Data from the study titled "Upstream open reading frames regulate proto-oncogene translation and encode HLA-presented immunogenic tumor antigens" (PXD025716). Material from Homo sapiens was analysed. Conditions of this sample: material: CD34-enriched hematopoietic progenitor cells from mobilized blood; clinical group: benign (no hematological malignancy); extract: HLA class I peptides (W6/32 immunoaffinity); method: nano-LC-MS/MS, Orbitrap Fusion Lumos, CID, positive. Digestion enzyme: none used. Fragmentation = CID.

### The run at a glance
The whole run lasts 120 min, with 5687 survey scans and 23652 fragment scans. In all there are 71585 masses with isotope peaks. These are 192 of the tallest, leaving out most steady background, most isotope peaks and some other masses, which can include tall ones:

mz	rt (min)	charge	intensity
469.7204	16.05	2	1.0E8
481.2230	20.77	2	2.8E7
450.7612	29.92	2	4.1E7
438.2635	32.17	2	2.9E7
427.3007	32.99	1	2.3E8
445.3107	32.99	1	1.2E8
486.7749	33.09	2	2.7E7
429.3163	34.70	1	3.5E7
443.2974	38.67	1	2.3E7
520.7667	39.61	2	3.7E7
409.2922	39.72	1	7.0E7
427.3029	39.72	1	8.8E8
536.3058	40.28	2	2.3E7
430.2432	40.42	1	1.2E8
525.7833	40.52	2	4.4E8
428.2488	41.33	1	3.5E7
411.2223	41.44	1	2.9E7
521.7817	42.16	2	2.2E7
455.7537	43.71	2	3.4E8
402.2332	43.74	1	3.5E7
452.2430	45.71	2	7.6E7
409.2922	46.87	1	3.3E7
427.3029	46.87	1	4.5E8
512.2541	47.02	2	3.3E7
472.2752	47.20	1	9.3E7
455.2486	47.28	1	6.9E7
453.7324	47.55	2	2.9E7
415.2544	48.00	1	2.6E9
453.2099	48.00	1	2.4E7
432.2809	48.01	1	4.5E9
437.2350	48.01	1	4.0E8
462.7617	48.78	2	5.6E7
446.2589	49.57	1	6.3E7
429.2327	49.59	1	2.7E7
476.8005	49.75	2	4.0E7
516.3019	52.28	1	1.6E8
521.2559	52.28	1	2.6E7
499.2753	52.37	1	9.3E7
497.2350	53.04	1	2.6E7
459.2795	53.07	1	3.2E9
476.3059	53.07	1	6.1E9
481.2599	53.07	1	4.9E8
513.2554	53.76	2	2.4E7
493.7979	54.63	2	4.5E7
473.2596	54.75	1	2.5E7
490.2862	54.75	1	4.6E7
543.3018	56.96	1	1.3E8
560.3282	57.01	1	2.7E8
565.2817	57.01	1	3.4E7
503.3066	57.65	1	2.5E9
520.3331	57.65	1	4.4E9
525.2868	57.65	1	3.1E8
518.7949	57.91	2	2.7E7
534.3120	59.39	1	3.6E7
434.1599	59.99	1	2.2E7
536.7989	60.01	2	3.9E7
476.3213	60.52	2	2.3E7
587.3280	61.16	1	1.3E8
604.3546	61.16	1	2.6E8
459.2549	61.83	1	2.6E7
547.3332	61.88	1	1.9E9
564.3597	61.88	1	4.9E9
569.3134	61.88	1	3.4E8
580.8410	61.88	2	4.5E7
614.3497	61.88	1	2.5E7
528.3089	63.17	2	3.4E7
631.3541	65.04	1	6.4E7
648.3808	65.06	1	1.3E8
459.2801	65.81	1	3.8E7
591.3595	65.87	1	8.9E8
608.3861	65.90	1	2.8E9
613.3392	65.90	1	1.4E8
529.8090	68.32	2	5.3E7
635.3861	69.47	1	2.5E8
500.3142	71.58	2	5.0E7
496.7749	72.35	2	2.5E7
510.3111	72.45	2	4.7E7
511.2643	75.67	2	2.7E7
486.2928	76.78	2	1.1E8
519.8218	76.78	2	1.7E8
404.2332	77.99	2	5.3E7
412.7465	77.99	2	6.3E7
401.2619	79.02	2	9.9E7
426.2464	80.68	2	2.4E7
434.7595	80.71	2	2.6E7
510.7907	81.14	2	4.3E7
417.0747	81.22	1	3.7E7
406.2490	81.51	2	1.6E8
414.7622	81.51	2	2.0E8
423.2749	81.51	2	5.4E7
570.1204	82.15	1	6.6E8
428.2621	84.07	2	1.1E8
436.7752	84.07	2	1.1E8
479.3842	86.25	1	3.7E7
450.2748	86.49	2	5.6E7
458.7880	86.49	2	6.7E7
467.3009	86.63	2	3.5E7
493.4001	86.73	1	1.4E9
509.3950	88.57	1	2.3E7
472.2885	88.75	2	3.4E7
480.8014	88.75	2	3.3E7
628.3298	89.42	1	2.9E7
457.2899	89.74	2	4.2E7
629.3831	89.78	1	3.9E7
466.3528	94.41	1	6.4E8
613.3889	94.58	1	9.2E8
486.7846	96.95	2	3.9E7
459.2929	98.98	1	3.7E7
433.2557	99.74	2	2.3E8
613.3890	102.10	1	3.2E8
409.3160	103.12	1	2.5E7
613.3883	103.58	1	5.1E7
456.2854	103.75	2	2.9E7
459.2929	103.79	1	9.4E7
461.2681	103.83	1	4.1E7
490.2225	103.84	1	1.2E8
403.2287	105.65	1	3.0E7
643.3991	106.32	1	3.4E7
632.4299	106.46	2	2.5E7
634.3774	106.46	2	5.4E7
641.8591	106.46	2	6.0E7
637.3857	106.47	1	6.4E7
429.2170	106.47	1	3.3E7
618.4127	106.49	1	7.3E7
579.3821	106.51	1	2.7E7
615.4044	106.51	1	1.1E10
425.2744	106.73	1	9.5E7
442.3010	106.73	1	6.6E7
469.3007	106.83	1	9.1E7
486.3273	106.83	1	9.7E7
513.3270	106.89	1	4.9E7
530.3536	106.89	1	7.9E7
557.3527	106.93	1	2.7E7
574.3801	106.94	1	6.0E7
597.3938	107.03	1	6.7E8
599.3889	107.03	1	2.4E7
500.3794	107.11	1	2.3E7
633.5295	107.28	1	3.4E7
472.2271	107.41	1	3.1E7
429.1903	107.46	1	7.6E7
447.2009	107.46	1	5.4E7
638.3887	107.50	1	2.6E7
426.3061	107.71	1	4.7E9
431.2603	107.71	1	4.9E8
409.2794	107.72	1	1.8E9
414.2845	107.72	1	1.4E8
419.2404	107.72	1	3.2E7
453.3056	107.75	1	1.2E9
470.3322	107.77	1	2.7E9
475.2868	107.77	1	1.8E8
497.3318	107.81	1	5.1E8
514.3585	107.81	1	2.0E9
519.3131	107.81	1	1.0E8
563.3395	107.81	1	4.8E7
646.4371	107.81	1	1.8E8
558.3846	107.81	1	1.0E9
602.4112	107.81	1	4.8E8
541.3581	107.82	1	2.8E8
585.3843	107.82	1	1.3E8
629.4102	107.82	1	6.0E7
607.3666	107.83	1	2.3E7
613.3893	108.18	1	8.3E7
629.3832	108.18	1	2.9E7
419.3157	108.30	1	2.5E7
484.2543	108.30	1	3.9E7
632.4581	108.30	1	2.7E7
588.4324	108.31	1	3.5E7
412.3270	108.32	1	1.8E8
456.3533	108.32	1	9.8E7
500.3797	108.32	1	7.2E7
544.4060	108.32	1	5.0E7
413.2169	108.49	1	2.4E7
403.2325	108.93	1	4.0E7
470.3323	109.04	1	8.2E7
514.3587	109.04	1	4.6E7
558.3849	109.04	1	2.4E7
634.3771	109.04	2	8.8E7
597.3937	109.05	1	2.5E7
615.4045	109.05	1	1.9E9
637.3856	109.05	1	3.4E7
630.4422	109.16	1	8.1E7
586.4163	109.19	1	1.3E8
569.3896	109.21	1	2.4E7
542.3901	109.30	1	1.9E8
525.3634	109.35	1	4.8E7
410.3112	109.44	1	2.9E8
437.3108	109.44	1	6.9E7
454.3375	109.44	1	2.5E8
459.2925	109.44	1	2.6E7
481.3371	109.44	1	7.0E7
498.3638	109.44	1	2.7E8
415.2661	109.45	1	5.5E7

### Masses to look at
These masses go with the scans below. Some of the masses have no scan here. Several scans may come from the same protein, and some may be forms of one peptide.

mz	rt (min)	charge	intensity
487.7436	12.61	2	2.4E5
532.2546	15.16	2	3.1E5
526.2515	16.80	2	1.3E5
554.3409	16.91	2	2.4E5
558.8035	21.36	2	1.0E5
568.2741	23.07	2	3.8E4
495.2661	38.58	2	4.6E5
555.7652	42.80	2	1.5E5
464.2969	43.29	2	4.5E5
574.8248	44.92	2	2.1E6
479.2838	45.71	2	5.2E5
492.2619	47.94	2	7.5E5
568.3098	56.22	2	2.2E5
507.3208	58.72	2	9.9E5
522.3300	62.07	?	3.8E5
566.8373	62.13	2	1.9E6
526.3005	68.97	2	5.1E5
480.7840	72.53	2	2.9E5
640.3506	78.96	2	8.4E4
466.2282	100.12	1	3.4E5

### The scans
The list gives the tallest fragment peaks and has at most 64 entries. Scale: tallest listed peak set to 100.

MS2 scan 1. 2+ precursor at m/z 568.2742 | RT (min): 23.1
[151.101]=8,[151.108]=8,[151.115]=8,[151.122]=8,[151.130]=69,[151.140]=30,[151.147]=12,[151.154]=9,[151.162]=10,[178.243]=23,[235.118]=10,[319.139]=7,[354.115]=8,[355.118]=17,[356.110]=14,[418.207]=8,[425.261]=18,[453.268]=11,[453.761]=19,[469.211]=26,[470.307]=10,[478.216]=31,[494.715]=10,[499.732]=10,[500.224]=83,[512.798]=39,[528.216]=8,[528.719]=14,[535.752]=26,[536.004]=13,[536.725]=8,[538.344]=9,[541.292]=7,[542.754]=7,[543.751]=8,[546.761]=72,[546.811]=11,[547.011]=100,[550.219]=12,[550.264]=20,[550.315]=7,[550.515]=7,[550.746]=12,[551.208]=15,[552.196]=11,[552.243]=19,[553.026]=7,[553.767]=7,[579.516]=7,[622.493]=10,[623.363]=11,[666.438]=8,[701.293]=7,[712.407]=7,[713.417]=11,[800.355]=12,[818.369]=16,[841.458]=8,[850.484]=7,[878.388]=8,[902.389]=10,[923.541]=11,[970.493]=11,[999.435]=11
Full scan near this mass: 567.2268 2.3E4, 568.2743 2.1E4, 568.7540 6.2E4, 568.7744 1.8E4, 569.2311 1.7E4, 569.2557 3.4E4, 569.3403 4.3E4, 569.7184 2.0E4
Shortlist:
  TRVLNQEEM[Oxidation] (0.90)
Source protein: Caspase recruitment domain-containing protein 16 (CARD16, Q5EG05)
Peak assignments: b4 470.307; y4 552.196; b6 712.407; b7 841.458; y7 878.388; b8 970.493
Another precursor seems to contribute: HPPEEEVHY, charge 2, m/z 568.75; its peaks: b2 235.118; y2 319.139; y3 418.207; b7 818.369; y7 902.389; y8 999.435

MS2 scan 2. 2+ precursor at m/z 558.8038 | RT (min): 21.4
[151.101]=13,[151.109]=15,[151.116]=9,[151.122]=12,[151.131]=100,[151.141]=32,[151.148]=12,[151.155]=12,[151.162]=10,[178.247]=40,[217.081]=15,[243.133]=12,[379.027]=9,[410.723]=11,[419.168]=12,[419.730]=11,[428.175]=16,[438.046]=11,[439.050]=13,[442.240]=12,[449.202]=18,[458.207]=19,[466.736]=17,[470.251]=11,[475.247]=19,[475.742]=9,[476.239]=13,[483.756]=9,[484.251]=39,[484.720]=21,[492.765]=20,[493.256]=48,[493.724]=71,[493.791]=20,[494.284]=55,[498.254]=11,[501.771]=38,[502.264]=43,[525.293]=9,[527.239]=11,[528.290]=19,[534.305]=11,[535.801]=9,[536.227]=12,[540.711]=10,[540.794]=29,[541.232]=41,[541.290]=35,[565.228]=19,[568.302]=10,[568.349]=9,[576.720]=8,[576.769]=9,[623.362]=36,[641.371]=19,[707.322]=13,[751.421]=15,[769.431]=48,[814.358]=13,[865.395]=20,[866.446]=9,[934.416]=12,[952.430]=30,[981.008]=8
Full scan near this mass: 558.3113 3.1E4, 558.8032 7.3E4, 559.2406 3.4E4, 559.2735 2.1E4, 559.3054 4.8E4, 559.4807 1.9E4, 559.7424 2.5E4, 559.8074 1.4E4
Shortlist:
  ERNKIQSEL (0.98)
Source protein: Centrosomal protein of 83 kDa (CEP83, Q9Y592)
Peak assignments: y2-H2O 243.133; b7-H2O(2+) 419.730; y4 476.239; b8-H2O(2+) 484.251; b8(2+) 493.256; y8(2+) 494.284; b4 528.290; b5-H2O 623.362; b5 641.371; b6-H2O 751.421; b6 769.431

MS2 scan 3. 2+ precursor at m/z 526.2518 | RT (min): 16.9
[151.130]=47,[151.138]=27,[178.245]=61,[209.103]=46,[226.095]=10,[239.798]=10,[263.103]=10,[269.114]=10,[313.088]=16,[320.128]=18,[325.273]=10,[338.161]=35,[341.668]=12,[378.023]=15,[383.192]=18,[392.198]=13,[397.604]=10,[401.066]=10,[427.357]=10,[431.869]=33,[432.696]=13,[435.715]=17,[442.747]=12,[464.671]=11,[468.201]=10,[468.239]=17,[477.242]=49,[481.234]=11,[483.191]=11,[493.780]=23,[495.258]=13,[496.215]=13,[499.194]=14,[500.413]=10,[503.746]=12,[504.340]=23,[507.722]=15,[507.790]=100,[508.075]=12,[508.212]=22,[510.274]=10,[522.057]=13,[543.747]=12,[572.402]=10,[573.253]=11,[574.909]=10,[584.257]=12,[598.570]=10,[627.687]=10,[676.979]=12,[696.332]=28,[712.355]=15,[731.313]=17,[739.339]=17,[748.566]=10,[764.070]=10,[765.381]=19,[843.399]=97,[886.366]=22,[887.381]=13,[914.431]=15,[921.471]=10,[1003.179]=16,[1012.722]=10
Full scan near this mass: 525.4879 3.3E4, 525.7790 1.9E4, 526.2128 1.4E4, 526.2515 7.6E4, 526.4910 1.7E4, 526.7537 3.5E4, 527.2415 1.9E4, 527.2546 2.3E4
Shortlist:
  HAFGGNKASY (0.99)
Source protein: ATP-dependent RNA helicase DHX8 (DHX8, Q14562)
Peak assignments: b2 209.103; y2 269.114; b3-H2O 338.161; b8-H2O(2+) 383.192; b8(2+) 392.198; b9(2+) 435.715; y4 468.239; b6 584.257; y7 696.332; b7 712.355; b8-H2O 765.381; y8 843.399; y9 914.431

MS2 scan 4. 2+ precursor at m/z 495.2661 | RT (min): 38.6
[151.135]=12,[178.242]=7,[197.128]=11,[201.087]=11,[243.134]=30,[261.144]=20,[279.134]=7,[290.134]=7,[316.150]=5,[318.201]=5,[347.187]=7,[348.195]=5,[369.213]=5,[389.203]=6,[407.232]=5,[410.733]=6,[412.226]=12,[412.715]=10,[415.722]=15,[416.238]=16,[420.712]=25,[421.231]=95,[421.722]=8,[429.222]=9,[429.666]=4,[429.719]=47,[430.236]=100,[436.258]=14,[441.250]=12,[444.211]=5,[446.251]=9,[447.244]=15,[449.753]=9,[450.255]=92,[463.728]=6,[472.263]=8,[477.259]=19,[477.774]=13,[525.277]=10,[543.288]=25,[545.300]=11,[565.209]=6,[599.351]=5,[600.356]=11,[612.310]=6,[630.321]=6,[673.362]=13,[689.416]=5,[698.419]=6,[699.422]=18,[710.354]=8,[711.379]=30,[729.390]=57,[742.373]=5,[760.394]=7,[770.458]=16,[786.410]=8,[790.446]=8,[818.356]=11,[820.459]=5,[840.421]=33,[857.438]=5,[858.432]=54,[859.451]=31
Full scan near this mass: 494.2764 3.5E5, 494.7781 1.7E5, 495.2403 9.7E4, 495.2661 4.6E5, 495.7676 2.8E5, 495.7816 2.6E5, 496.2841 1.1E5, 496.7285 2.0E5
Shortlist:
  ERTGVSVEI (0.99)
Source protein: Vigilin (HDLBP, Q00341)
Peak assignments: y2-H2O 243.134; y2 261.144; SVE internal 316.150; b8-H2O(2+) 420.712; b8(2+) 429.719; y4 447.244; b5-H2O 525.277; b5 543.288; b6-H2O 612.310; b6 630.321; b7-H2O 711.379; b7 729.390; b8-H2O 840.421; b8 858.432

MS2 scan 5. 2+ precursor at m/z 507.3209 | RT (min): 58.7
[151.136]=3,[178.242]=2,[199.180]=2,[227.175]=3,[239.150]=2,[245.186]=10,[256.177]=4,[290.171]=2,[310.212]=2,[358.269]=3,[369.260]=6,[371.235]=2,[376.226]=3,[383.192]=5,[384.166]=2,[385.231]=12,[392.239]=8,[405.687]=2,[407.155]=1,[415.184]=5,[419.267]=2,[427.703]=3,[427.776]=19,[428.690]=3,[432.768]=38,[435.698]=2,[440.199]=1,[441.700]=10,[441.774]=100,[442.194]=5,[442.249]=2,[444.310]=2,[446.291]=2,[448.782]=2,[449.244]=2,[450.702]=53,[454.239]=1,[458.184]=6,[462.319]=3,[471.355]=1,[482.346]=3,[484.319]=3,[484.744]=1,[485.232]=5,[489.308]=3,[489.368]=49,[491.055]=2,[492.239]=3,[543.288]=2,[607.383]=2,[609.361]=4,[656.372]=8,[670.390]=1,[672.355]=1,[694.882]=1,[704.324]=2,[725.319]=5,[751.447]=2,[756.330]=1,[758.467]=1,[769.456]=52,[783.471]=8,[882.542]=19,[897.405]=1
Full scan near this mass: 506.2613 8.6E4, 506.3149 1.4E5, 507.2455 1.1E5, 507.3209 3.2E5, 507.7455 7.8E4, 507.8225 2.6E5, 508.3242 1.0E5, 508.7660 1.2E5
Shortlist:
  VREGTILIL (0.99)
Source protein: Armadillo repeat-containing protein 5 (ARMC5, Q96C12)
Peak assignments: y2-H2O 227.175; b2-NH3 239.150; y2 245.186; b2 256.177; y3 358.269; b7-H2O(2+) 376.226; b7(2+) 385.231; b8-H2O(2+) 432.768; b8(2+) 441.774; y8-H2O(2+) 448.782; y4 471.355; b5 543.288; b6 656.372; b7-H2O 751.447; y7 758.467; b7 769.456; b8 882.542

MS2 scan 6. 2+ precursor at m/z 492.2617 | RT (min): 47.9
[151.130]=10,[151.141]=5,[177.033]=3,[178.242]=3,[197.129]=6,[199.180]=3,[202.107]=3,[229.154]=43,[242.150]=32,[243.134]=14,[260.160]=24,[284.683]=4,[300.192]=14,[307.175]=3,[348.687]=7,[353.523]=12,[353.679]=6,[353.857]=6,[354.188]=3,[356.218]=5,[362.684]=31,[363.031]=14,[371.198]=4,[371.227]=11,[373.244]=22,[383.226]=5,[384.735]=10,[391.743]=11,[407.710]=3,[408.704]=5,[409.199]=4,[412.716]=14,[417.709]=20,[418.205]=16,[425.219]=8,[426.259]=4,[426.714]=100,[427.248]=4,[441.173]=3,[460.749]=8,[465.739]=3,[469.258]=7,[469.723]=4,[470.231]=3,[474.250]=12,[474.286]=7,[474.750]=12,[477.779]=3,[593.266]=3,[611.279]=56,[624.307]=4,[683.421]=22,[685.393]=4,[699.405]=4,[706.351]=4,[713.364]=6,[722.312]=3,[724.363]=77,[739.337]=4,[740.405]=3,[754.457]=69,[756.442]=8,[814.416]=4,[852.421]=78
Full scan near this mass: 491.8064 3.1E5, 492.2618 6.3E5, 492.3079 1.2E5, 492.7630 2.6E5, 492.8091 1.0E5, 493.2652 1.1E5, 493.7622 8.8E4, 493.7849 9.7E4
Shortlist:
  SHSEGLLQI (0.99)
Source protein: Mothers against decapentaplegic homolog 4 (SMAD4, Q13485)
Peak assignments: y2-H2O 242.150; y2-NH3 243.134; y2 260.160; b7-H2O(2+) 353.679; y3-NH3 356.218; b7(2+) 362.684; y3 373.244; b8-H2O(2+) 417.709; b8-NH3(2+) 418.205; b8(2+) 426.714; b4 441.173; b6-H2O 593.266; b6 611.279; b7-H2O 706.351; b7 724.363; b8 852.421

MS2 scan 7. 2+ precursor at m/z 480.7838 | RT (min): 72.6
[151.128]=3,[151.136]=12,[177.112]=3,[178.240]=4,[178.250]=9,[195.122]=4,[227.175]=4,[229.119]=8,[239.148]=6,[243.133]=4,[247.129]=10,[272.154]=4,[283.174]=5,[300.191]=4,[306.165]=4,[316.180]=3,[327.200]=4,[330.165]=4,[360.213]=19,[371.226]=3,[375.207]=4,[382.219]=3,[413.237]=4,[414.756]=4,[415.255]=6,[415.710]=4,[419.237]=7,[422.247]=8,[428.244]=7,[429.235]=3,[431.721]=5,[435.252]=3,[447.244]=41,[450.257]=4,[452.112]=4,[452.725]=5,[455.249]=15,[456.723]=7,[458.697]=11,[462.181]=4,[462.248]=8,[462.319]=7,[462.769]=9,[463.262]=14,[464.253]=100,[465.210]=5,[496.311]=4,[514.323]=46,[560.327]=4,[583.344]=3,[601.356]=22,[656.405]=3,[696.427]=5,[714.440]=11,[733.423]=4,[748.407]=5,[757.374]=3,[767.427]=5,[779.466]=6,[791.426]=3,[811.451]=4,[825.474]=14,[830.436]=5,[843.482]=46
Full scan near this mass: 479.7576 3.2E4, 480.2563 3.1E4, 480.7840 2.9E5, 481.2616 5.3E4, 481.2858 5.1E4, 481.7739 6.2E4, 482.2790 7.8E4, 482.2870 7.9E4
Shortlist:
  VLSTLSLEV (0.99)
Source protein: Lipopolysaccharide-responsive and beige-like anchor protein (LRBA, P50851)
Peak assignments: y2-H2O 229.119; LE internal 243.133; y2 247.129; b3 300.191; SLE internal 330.165; y3 360.213; LSTL internal 415.255; y4-H2O 429.235; y4 447.244; b5-H2O 496.311; b5 514.323; y5 560.327; b6-H2O 583.344; b6 601.356; b7-H2O 696.427; b7 714.440; y7 748.407; b8-H2O 825.474; b8 843.482

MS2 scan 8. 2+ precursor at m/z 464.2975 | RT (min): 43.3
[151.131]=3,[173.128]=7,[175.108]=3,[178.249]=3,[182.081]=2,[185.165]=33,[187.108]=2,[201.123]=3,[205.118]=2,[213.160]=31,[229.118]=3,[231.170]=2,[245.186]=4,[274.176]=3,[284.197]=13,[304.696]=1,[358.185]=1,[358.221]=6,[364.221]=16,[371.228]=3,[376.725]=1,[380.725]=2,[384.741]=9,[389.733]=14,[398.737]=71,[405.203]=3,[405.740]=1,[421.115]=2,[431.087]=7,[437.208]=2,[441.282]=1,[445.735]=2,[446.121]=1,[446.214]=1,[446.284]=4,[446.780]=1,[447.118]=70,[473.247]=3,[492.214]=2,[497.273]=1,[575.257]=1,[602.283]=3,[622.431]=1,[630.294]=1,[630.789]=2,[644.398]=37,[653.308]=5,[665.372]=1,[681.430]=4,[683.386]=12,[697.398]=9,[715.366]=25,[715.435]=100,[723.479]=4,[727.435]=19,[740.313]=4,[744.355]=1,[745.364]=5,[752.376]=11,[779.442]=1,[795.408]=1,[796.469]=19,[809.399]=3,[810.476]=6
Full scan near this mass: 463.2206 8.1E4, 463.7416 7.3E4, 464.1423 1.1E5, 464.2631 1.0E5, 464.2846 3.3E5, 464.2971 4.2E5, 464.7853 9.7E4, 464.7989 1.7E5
Shortlist:
  VIAPKITSV (0.99)
Source protein: Msx2-interacting protein (SPEN, Q96T58)
Peak assignments: a2 185.165; y2-H2O 187.108; y2 205.118; b2 213.160; y5(2+) 274.176; b3 284.197; y7(2+) 358.221; b6 622.431; y6 644.398; y7 715.435; b7 723.479

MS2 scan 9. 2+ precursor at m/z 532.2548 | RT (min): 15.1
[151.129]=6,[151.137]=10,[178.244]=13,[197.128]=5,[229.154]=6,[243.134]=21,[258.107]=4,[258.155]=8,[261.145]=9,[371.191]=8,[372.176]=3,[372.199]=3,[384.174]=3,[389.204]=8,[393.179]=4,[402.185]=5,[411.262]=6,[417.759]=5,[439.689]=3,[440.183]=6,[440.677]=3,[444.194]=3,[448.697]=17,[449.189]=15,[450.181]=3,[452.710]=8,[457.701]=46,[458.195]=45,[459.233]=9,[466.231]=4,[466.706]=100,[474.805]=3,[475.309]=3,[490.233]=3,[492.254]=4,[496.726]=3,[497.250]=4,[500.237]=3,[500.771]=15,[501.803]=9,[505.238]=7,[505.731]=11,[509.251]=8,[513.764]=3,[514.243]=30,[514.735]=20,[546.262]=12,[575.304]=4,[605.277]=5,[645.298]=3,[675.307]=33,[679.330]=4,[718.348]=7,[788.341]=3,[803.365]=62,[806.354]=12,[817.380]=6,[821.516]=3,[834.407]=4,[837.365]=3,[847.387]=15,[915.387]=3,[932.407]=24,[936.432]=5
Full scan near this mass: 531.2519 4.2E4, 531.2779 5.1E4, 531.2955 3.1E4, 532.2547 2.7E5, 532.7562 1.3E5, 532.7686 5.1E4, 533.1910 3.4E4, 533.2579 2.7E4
Shortlist:
  TRNSSEQEL (0.99)
Source protein: Endophilin-B1 (SH3GLB1, Q9Y371)
Peak assignments: y2-H2O 243.134; EQ internal 258.107; b2 258.155; y2 261.145; y3-H2O 371.191; y3-NH3 372.176; b3 372.199; y3 389.204; b7-H2O(2+) 393.179; b7(2+) 402.185; b8-H2O(2+) 457.701; b8-NH3(2+) 458.195; b4 459.233; b8(2+) 466.706; y4-H2O 500.237; b5 546.262; y5 605.277; b6 675.307; y7-H2O 788.341; b7 803.365; y7 806.354; b8-NH3 915.387; b8 932.407

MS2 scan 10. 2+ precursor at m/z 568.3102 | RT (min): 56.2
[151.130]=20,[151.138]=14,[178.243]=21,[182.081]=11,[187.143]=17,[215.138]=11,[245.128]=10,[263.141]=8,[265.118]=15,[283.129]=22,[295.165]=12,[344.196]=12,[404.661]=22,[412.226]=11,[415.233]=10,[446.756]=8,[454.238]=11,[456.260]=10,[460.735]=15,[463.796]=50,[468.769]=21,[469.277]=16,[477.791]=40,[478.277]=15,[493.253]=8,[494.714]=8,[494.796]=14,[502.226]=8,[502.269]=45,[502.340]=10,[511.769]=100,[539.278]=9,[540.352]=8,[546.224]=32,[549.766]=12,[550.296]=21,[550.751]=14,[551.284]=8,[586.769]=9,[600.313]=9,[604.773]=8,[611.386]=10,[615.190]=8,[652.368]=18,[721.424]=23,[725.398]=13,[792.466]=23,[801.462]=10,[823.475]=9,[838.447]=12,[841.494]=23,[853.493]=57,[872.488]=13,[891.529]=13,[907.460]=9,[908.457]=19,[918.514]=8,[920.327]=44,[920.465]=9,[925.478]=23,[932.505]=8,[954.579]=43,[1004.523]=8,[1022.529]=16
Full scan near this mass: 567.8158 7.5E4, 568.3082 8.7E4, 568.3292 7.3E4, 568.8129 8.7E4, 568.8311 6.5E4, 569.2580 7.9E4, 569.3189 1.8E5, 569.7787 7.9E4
Shortlist:
  IPSWLQKTY (0.99)
Source protein: Protein unc-13 homolog D (UNC13D, Q70J99)
Peak assignments: y1 182.081; y2-H2O 265.118; y2 283.129; y7-H2O(2+) 454.238; b8-H2O(2+) 468.769; y8(2+) 511.769; y4 539.278; y5 652.368; b6 725.398; y6 838.447; b7 853.493; y7-H2O 907.460; y7-NH3 908.457; y7 925.478; y8-H2O 1004.523; y8 1022.529
Another precursor seems to contribute: FPVAGQKLIY, charge 2, m/z 568.33; its peaks: b2 245.128; y2 295.165; b3 344.196; b4 415.233; b6 600.313; y6 721.424; y7 792.466; b8 841.494; y8 891.529; b9 954.579

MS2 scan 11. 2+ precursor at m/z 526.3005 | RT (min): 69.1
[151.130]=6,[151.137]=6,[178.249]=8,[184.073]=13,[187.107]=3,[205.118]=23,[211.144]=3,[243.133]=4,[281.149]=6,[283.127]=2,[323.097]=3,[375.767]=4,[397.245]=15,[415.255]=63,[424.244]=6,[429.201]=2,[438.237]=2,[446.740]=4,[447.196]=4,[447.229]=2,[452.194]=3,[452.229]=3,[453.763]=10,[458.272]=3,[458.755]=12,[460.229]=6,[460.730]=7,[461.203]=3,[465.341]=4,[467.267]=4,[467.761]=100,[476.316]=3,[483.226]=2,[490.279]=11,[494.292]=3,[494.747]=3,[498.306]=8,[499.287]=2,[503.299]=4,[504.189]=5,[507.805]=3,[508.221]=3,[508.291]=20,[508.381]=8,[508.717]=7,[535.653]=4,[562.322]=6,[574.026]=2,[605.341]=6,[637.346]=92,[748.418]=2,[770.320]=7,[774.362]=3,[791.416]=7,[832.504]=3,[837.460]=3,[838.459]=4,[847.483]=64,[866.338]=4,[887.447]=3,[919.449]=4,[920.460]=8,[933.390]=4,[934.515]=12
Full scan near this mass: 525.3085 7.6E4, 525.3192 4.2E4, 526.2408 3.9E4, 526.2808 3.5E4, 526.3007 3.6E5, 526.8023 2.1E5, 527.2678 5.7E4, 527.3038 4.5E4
Shortlist:
  FRSVFPLSV (0.99)
Source protein: Protein unc-13 homolog D (UNC13D, Q70J99)
Peak assignments: y2-H2O 187.107; y2 205.118; PL internal 211.144; y4-H2O 397.245; y4 415.255; b7(2+) 424.244; b8-H2O(2+) 458.755; b8(2+) 467.761; b4 490.279; y5 562.322; b5 637.346; y7 748.418; b7 847.483; b8 934.515

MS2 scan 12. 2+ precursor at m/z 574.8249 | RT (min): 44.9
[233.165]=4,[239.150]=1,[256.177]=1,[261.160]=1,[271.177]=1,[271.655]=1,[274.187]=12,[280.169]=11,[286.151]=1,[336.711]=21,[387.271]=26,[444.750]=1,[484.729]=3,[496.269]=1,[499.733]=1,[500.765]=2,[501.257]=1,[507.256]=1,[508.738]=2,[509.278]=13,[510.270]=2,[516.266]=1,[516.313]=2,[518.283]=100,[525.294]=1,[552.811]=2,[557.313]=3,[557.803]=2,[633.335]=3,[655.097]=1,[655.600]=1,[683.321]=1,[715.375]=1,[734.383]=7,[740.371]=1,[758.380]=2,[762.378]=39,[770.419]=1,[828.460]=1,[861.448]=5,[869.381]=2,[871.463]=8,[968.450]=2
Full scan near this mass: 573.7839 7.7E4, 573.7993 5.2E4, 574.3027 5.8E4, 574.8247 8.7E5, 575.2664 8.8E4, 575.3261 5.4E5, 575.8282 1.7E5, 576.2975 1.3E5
Shortlist:
  FLTDREVRL (0.98)
Source protein: Rho-associated protein kinase 1 (ROCK1, Q13464) (or a close relative)
Peak assignments: a2 233.165; VR internal 256.177; b2 261.160; y2-NH3 271.177; RE internal 286.151; y5(2+) 336.711; y3 387.271; y7(2+) 444.750; b8-NH3(2+) 500.765; b8(2+) 509.278; y4 516.313; b5 633.335; a6 734.383; b6 762.378; y6-NH3 770.419; b7 861.448; y7-NH3 871.463

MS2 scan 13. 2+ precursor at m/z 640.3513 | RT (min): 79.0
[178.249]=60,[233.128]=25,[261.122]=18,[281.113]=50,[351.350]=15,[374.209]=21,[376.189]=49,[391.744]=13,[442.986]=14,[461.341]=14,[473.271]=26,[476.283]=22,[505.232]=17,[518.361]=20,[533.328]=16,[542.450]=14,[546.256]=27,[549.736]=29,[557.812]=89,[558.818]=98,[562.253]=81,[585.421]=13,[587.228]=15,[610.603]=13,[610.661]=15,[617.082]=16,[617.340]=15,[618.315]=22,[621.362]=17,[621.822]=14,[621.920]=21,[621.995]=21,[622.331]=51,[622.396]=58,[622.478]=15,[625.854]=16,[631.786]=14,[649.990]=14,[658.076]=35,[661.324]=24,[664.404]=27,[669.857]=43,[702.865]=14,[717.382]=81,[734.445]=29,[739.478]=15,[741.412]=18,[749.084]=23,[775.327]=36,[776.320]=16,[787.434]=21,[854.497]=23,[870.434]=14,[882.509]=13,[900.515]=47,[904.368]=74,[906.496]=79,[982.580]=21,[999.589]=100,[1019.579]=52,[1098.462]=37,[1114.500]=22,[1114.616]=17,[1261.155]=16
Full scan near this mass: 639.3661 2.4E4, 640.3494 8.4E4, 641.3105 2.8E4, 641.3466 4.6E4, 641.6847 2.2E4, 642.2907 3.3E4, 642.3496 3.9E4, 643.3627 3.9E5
Shortlist:
  YPLGDIKIVDF (0.99)
Source protein: Serine/threonine-protein kinase 17B (STK17B, O94768)
Peak assignments: a2 233.128; b2 261.122; y2 281.113; b3 374.209; b5 546.256; b10(2+) 557.812; y10(2+) 558.818; y5 621.362; y6 734.445; b7 787.434; b8-H2O 882.509; b8 900.515; y8 906.496; b9 999.589; y9 1019.579; b10 1114.616

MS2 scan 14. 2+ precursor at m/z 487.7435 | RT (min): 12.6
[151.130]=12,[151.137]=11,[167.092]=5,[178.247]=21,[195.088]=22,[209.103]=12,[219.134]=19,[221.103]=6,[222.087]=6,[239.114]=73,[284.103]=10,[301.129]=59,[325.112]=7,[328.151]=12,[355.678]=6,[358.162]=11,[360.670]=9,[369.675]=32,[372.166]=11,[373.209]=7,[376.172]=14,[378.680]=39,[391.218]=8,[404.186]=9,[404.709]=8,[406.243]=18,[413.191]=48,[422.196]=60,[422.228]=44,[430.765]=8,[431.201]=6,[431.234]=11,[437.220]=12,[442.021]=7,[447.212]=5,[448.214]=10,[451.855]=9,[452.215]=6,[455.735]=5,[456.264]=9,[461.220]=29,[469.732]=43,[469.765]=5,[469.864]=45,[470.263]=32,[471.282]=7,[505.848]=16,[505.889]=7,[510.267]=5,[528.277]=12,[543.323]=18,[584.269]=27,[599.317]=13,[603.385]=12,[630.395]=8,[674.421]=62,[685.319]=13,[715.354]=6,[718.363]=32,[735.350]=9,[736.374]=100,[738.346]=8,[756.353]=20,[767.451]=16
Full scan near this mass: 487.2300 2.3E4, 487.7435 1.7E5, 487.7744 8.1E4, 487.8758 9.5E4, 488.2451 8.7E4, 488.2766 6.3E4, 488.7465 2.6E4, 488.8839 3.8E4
Shortlist:
  THHAHTASL (0.99)
Source protein: p21-activated protein kinase-interacting protein 1 (PAK1IP1, Q9NWT1)
Peak assignments: HA internal 209.103; y2 219.134; b2-H2O 221.103; b2 239.114; b3-H2O 358.162; b7-H2O(2+) 369.675; y4-H2O 373.209; b3 376.172; b7(2+) 378.680; y4 391.218; b8-H2O(2+) 413.191; b8(2+) 422.196; y8(2+) 437.220; b4 447.212; y5-H2O 510.267; y5 528.277; b5 584.269; y6 599.317; b6 685.319; y7-H2O 718.363; y7 736.374; b7-H2O 738.346; b7 756.353
Another precursor seems to contribute: YHAKSQKL, charge 2, m/z 487.77; its peaks: b2 301.129; b3 372.166; y5 603.385; y6 674.421; b6 715.354

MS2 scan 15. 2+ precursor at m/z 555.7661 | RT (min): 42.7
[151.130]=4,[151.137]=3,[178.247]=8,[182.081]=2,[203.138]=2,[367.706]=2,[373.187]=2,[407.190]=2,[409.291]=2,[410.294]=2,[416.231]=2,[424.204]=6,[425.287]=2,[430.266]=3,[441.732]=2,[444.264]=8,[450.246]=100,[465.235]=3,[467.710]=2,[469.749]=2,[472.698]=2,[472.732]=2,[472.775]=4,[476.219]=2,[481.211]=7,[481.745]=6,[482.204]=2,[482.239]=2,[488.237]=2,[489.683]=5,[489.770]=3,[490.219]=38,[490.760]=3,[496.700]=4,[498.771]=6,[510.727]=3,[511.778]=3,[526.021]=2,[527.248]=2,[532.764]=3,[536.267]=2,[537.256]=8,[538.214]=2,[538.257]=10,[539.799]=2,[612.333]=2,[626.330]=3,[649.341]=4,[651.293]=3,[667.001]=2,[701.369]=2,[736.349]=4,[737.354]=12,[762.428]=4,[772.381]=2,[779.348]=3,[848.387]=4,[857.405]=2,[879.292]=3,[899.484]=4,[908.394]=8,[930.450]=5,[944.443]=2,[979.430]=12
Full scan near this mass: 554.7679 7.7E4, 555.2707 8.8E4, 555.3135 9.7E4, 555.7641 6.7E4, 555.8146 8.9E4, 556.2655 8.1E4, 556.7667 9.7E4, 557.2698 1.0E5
Shortlist:
  FRMTDQEAI (0.99)
Source protein: Nucleophosmin (NPM1, P06748)
Peak assignments: y2 203.138; b8-H2O(2+) 481.211; y8(2+) 482.239; b8(2+) 490.219; b4 536.267; b5 651.293; b6 779.348; b7 908.394; b8 979.430

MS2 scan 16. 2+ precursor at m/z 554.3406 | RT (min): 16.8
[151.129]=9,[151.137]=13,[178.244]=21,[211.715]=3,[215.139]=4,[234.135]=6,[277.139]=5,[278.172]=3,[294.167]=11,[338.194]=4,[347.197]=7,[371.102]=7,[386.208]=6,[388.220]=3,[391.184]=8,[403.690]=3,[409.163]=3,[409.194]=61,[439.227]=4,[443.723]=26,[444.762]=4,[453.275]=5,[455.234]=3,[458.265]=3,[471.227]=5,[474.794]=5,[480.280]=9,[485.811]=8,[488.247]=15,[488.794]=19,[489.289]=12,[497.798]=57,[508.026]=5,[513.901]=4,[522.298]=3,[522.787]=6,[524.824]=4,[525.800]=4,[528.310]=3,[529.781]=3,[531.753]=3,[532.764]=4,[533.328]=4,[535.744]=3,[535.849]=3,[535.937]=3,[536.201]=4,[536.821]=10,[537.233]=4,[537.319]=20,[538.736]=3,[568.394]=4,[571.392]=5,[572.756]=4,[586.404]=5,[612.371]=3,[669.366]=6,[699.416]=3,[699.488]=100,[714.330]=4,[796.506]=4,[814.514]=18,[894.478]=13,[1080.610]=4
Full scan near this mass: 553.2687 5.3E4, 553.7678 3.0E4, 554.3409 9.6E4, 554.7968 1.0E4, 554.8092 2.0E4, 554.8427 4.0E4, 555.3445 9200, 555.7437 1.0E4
Shortlist:
  HRDKRVLAL (0.99)
Source protein: Spindlin-4 (SPIN4, Q56A73)
Peak assignments: b2-NH3 277.139; b2 294.167; b5-H2O(2+) 338.194; b5(2+) 347.197; b6-NH3(2+) 388.220; b3-H2O 391.184; b3 409.194; b7-NH3(2+) 444.762; b7(2+) 453.275; b8-NH3(2+) 480.280; y8(2+) 485.811; b8(2+) 488.794; y5 571.392; y6 699.488; y7-H2O 796.506; y7 814.514

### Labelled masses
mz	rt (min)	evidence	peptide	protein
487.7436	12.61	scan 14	THHAHTASL	PAK1IP1
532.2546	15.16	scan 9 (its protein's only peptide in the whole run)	TRNSSEQEL	SH3GLB1 (rests on one peptide)
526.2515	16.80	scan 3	HAFGGNKASY	DHX8
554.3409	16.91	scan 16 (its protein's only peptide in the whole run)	HRDKRVLAL	SPIN4 (rests on one peptide)
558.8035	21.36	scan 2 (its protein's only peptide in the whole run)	ERNKIQSEL	CEP83 (rests on one peptide)
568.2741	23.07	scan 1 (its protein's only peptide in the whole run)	TRVLNQEEM[Oxidation]	CARD16 (rests on one peptide)
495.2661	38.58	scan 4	ERTGVSVEI	HDLBP
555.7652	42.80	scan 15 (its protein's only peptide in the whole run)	FRMTDQEAI	NPM1 (rests on one peptide)
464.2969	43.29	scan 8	VIAPKITSV	SPEN
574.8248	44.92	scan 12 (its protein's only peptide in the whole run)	FLTDREVRL	ROCK1 (or a close relative) (rests on one peptide)
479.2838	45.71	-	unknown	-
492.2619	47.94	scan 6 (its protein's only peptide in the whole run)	SHSEGLLQI	SMAD4 (rests on one peptide)
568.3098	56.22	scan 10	IPSWLQKTY	UNC13D
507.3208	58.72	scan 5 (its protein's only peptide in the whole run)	VREGTILIL	ARMC5 (rests on one peptide)
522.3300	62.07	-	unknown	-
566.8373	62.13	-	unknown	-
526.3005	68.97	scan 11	FRSVFPLSV	UNC13D
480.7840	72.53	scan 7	VLSTLSLEV	LRBA
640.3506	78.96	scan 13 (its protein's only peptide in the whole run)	YPLGDIKIVDF	STK17B (rests on one peptide)
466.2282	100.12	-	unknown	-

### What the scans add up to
- Scans 10 and 11: 2 peptides of Protein unc-13 homolog D (UNC13D, Q70J99). These scans cover residues 413-421 and 593-601 of its 1090 residues.